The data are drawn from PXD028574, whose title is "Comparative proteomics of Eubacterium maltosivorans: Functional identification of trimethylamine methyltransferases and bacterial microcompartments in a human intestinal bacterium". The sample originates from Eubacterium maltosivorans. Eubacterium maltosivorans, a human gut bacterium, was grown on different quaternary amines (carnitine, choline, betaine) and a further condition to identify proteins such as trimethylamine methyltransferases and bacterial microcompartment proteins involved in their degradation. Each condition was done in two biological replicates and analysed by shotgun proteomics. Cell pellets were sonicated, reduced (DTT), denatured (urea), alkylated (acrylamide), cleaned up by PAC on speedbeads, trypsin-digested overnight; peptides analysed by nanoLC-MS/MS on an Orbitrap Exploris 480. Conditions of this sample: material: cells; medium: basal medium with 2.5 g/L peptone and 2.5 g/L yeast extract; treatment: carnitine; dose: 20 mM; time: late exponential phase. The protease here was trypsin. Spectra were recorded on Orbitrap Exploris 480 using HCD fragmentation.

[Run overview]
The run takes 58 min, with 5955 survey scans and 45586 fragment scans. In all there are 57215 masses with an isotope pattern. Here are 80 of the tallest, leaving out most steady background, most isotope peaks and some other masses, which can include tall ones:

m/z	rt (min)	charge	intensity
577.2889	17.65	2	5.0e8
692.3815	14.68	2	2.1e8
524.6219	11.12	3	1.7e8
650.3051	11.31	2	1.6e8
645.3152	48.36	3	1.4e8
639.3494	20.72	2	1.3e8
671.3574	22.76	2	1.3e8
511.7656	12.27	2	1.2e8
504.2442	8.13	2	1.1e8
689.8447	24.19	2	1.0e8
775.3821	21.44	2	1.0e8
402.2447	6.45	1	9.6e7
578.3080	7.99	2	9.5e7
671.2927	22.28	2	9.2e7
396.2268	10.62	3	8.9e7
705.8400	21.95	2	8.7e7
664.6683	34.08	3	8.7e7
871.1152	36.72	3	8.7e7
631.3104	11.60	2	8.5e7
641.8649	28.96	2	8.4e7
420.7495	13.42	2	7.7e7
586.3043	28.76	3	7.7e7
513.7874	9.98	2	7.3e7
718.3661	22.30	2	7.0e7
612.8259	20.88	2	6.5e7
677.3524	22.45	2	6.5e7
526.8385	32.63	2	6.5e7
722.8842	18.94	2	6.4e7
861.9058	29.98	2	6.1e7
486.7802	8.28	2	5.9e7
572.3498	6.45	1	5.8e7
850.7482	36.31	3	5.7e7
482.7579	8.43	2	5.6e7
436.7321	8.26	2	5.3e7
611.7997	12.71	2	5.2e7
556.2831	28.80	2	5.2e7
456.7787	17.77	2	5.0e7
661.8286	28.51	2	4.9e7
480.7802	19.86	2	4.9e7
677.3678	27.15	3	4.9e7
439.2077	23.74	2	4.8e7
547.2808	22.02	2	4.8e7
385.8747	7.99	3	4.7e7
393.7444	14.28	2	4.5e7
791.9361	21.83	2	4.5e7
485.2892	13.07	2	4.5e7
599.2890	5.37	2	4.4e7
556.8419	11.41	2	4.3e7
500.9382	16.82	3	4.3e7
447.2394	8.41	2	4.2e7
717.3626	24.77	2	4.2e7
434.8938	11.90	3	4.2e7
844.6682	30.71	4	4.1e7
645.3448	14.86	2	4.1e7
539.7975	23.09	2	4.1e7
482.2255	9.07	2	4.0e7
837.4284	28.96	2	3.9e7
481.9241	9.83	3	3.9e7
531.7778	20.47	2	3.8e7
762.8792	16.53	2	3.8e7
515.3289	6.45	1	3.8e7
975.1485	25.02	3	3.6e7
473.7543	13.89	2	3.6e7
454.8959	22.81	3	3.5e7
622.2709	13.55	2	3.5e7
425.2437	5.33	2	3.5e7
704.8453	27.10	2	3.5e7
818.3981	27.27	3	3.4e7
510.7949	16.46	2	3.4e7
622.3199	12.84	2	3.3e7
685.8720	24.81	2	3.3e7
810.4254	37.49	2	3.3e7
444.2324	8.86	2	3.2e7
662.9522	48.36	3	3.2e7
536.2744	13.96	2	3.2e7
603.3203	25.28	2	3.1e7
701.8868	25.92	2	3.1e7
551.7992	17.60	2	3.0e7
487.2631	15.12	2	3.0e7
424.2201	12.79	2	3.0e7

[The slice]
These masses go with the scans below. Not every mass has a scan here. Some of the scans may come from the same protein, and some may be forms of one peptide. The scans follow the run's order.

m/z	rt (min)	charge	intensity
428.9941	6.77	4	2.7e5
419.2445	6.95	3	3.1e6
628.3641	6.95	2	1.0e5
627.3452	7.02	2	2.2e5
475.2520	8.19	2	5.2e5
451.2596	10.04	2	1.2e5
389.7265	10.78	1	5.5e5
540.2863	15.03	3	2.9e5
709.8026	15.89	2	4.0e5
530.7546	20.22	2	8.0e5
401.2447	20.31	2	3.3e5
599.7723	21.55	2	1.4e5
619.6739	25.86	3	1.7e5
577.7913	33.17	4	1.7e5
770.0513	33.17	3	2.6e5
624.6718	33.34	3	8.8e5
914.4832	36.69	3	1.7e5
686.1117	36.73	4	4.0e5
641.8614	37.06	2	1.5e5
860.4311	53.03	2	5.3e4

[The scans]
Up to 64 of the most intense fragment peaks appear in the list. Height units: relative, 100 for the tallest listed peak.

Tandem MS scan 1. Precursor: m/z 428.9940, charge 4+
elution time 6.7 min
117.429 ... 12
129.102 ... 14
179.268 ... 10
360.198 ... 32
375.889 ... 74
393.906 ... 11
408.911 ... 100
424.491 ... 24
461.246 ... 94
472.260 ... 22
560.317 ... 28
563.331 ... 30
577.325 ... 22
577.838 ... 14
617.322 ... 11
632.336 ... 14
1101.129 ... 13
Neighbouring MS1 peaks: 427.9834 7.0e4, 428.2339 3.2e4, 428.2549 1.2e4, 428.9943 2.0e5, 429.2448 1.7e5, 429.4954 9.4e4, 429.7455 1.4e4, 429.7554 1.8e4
Call: FRREPEKPLVTGQR
Posterior probability: 0.90
Assigned peaks: 360.198 -> y3 | 424.491 -> p-H2O 4+ | 461.246 -> y4 | 472.260 -> b7 2+ | 560.317 -> y5 | 577.325 -> b9 2+

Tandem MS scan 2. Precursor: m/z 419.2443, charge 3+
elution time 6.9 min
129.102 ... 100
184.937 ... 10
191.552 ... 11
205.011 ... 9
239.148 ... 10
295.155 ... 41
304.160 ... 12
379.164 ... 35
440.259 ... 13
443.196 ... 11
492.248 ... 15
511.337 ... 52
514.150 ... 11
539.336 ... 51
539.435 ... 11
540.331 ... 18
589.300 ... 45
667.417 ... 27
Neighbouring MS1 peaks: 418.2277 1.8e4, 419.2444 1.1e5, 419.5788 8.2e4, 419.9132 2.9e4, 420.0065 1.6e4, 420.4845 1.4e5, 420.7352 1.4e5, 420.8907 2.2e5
Call: VRPSVKPICEK
Posterior probability: 0.99
Assigned peaks: 129.102 -> y1-H2O | 239.148 -> b2-NH3 | 295.155 -> y5 2+ | 379.164 -> y3 | 440.259 -> b4 | 443.196 -> int. PICE | 492.248 -> y4 | 511.337 -> a5 | 539.336 -> b5 | 589.300 -> y5 | 667.417 -> b6

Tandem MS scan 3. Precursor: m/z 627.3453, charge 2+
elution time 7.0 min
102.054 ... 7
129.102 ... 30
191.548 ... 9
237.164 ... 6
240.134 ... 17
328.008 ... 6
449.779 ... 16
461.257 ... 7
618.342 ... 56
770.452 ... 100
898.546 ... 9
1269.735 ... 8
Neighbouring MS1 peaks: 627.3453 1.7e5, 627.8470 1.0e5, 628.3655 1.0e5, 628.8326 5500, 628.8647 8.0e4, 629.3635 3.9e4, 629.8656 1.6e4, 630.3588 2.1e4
Call: EPEKPLVTGQR
Posterior probability: 0.60
Assigned peaks: 102.054 -> a1 | 449.779 -> y8 2+ | 618.342 -> p-H2O 2+ | 770.452 -> y7 | 898.546 -> y8

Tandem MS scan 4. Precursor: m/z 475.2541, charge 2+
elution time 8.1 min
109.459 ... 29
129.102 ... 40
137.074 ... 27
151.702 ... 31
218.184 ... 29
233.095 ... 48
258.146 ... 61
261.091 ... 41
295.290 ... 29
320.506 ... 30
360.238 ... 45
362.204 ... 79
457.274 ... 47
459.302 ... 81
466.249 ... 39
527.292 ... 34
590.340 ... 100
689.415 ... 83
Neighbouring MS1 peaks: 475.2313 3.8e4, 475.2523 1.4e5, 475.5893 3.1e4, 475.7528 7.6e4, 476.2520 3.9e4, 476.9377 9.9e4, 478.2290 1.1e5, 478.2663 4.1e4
Call: EMVMVGRK
Posterior probability: 0.90
Assigned peaks: 129.102 -> y1-H2O | 233.095 -> a2 | 261.091 -> b2 | 360.238 -> y3 | 459.302 -> y4 | 466.249 -> p-H2O 2+ | 590.340 -> y5 | 689.415 -> y6

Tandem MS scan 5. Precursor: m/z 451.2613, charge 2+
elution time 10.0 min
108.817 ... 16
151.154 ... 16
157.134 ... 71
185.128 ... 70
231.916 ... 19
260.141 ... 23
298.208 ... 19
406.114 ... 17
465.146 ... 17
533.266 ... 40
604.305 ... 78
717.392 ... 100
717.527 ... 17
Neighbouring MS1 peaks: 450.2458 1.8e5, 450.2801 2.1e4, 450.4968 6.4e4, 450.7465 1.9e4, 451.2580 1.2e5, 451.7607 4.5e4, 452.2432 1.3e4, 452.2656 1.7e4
Call: ALLATEQR
Posterior probability: 0.90
Assigned peaks: 157.134 -> a2 | 185.128 -> b2 | 298.208 -> b3 | 533.266 -> y4 | 604.305 -> y5 | 717.392 -> y6

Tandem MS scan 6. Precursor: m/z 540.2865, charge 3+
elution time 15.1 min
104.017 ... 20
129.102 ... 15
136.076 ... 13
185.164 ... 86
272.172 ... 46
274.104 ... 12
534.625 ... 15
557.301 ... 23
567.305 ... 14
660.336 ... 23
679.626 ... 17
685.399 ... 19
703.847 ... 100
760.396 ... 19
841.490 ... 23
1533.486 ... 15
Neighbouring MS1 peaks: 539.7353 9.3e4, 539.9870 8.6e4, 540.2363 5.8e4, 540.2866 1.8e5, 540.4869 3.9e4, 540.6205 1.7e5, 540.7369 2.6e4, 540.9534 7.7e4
Call: VISGEYEGVKGVEPR
Posterior probability: 0.99
Assigned peaks: 136.076 -> imm. Y | 185.164 -> a2 | 272.172 -> y2 | 274.104 -> int. SGE | 557.301 -> y5 | 567.305 -> y10 2+ | 660.336 -> y12 2+ | 685.399 -> y6 | 703.847 -> y13 2+ | 760.396 -> y14 2+ | 841.490 -> y8

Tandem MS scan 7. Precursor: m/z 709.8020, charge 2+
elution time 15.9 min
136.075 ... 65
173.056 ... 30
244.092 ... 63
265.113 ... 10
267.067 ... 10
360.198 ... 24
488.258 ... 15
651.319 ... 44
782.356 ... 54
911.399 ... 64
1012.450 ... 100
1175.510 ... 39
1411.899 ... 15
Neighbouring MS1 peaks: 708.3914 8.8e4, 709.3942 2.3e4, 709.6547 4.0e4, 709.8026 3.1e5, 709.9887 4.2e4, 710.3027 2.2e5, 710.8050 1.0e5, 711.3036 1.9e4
Call: DGAYTEMYQGQR
Posterior probability: 0.99
Assigned peaks: 136.075 -> imm. Y | 173.056 -> b2 | 244.092 -> b3 | 360.198 -> y3 | 488.258 -> y4 | 651.319 -> y5 | 782.356 -> y6 | 911.399 -> y7 | 1012.450 -> y8 | 1175.510 -> y9

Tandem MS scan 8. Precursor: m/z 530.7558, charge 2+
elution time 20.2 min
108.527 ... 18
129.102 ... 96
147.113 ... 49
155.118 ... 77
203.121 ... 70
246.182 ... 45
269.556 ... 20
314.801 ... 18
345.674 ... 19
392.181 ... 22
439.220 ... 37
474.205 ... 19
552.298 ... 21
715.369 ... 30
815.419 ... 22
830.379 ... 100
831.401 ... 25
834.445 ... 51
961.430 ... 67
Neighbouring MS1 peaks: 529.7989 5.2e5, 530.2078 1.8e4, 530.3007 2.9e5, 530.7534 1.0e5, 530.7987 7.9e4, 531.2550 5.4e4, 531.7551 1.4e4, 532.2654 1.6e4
Call: VMDYLYEK
Posterior probability: 0.99
Assigned peaks: 129.102 -> y1-H2O | 147.113 -> y1 | 203.121 -> a2 | 392.181 -> int. DYL | 439.220 -> y3 | 552.298 -> y4 | 715.369 -> y5 | 830.379 -> y6 | 961.430 -> y7

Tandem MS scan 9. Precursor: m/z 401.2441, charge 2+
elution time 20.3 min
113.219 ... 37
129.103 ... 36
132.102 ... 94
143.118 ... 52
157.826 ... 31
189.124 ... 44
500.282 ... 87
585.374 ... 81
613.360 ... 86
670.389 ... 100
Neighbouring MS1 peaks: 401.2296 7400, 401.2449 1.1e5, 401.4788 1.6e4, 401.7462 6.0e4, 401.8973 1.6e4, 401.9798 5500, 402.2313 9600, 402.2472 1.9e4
Call: LRETLGL
Posterior probability: 0.98
Assigned peaks: 132.102 -> y1 | 189.124 -> y2 | 500.282 -> b4 | 585.374 -> a5 | 613.360 -> b5 | 670.389 -> b6

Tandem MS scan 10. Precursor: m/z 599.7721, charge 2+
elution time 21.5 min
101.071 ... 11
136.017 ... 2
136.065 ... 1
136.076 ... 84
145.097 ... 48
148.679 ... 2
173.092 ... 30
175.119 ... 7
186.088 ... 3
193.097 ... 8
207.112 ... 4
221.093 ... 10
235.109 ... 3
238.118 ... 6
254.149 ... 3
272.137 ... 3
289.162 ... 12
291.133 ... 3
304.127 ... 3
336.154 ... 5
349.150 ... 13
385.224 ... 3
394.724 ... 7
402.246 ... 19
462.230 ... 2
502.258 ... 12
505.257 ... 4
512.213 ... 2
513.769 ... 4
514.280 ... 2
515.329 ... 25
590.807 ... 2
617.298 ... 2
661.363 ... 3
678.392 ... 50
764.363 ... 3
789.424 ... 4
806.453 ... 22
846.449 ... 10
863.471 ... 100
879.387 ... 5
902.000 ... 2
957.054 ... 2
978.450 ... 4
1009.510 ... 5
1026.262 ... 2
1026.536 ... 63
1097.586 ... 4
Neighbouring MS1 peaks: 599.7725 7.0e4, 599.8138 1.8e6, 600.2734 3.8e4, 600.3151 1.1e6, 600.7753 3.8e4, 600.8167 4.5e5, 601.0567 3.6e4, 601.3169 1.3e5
Call: GYVDFDPETR
Posterior probability: 0.99
Assigned peaks: 136.076 -> imm. Y | 175.119 -> y1 | 193.097 -> a2 | 221.093 -> b2 | 502.258 -> y4 | 617.298 -> y5 | 764.363 -> y6 | 879.387 -> y7 | 978.450 -> y8
Another precursor seems to contribute: TAYGQYLINR, 2+, precursor 599.81. Ions: 173.092 -> b2 | 289.162 -> y2 | 336.154 -> b3 | 402.246 -> y3 | 515.329 -> y4 | 678.392 -> y5 | 806.453 -> y6 | 863.471 -> y7 | 1026.536 -> y8

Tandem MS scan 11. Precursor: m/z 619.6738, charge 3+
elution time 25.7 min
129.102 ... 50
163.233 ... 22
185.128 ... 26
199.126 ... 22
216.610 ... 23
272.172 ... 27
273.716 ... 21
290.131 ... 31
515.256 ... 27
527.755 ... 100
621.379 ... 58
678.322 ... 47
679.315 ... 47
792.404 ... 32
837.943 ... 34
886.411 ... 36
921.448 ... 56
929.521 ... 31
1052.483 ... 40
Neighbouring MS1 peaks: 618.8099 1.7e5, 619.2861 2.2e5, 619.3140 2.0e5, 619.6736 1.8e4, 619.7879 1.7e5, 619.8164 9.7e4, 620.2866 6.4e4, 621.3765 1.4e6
Call: unknown

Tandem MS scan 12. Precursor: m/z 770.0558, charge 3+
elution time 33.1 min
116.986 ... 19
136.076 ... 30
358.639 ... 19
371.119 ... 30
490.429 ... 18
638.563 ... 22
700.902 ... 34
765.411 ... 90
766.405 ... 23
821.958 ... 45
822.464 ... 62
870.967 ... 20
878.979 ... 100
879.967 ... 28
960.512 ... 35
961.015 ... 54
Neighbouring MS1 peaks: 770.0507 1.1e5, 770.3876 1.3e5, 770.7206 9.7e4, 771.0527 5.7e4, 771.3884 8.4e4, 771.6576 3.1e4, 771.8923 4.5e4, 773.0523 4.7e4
Call: EDGSYNIETALVVVEDDRKR
Posterior probability: 0.90
Assigned peaks: 136.076 -> imm. Y | 371.119 -> b4-H2O | 700.902 -> y12 2+ | 765.411 -> y13 2+ | 821.958 -> y14 2+ | 822.464 -> y14 2+ 13C | 878.979 -> y15 2+ | 960.512 -> y16 2+ | 961.015 -> y16 2+ 13C

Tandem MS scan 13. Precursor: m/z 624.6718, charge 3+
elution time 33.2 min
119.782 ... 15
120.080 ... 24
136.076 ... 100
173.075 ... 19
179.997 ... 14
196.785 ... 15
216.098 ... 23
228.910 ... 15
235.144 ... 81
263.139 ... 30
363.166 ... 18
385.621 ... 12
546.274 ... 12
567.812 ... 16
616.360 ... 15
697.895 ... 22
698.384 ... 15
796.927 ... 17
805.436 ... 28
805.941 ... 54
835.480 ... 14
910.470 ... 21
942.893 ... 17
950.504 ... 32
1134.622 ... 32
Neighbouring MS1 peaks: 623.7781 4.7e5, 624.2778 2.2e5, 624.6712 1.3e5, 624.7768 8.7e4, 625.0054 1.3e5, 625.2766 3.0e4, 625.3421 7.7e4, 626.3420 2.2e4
Call: YVNTFLALDKNLAYAR
Posterior probability: 0.90
Assigned peaks: 120.080 -> imm. F | 136.076 -> imm. Y | 216.098 -> int. NT | 235.144 -> a2 | 263.139 -> b2 | 363.166 -> int. NTF | 567.812 -> y10 2+ | 697.895 -> y12 2+ | 796.927 -> y14-NH3 2+ | 805.436 -> y14 2+ | 805.941 -> y14 2+ 13C | 835.480 -> y7 | 950.504 -> y8 | 1134.622 -> y10

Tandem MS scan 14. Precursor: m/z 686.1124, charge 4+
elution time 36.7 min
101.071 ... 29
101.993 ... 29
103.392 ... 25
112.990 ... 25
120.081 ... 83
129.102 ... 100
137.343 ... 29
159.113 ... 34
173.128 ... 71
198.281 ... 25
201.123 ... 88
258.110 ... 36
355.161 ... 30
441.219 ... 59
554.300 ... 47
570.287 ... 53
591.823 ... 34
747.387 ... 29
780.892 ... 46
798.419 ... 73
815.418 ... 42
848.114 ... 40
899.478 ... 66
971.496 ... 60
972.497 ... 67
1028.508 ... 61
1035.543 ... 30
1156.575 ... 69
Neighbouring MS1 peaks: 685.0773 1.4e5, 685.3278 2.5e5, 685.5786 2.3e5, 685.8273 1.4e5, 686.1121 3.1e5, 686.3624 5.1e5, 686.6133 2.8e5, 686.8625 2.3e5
Call: LSVGDTVKPGQVFGTVQETLMIEHR
Posterior probability: 0.90
Assigned peaks: 101.071 -> imm. Q | 120.081 -> imm. F | 173.128 -> a2 | 201.123 -> b2 | 258.110 -> int. QE | 441.219 -> y3 | 554.300 -> y4 | 570.287 -> y9-NH3 2+ | 780.892 -> y13 2+ | 798.419 -> y6 | 899.478 -> y7 | 971.496 -> y17 2+ | 972.497 -> b19 2+ | 1028.508 -> y8 | 1035.543 -> y18 2+ | 1156.575 -> y9

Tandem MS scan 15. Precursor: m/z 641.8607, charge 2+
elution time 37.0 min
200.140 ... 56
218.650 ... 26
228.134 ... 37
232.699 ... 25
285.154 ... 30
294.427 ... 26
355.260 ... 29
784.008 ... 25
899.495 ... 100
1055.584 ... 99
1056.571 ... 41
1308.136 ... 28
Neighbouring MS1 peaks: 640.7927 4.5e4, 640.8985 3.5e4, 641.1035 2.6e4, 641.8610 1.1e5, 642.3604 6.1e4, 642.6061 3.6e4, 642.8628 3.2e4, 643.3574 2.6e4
Call: NLGVSLIYTFR
Posterior probability: 0.90
Assigned peaks: 200.140 -> a2 | 228.134 -> b2 | 285.154 -> b3 | 899.495 -> y7 | 1055.584 -> y9

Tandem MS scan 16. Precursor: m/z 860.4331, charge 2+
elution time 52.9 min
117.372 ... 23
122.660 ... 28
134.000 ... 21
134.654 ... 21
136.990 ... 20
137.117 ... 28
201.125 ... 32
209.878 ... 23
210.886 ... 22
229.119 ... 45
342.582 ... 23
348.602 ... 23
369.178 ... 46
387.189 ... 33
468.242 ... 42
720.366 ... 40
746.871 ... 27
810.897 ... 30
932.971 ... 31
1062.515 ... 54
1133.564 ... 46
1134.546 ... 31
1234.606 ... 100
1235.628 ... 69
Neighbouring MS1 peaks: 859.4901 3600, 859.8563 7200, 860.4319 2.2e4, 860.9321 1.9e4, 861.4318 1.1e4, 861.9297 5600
Call: unassigned

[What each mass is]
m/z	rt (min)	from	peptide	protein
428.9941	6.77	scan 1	FRREPEKPLVTGQR	atpA
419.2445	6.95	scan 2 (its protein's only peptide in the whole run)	VRPSVKPICEK	rpmJ (rests on one peptide)
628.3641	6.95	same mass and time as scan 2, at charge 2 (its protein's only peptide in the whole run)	VRPSVKPICEK	rpmJ (rests on one peptide)
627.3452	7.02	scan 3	EPEKPLVTGQR (uncertain)	atpA, if the peptide is right
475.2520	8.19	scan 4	EMVMVGRK	atpA
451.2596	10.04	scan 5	ALLATEQR	Endonuclease VIII (A0A4P9CEY0)
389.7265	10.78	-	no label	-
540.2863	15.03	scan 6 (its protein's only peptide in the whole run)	VISGEYEGVKGVEPR	Pirin family protein (A0A4P9C558) (rests on one peptide)
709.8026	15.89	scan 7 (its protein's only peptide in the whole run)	DGAYTEMYQGQR	L-serine ammonia-lyase (A0A4P9CBT8) (rests on one peptide)
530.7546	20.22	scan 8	VMDYLYEK	atpA
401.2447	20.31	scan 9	LRETLGL	aroD
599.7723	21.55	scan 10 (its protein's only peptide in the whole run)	GYVDFDPETR	cbiA (rests on one peptide)
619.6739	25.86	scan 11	no label	-
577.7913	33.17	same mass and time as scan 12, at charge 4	EDGSYNIETALVVVEDDRKR	atpA
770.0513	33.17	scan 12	EDGSYNIETALVVVEDDRKR	atpA
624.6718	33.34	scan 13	YVNTFLALDKNLAYAR	atpA
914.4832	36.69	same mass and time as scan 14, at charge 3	LSVGDTVKPGQVFGTVQETLMIEHR	atpA
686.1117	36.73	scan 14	LSVGDTVKPGQVFGTVQETLMIEHR	atpA
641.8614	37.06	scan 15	NLGVSLIYTFR	aroD
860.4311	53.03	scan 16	no label	-

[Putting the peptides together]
- Scans 1, 4, 8, 12, 13 and 14: 6 peptides of V-type ATP synthase alpha chain (atpA, A0A4P9C5I3). These scans cover residues 33-40, 130-154, 170-189, 209-222, 414-429 and 530-537 of its 595 residues. Scan 3 may belong here too.
- Scans 9 and 15: 2 peptides of 3-dehydroquinate dehydratase (aroD, A0A4P9CAX8). These scans cover residues 60-70 and 232-238 of its 238 residues.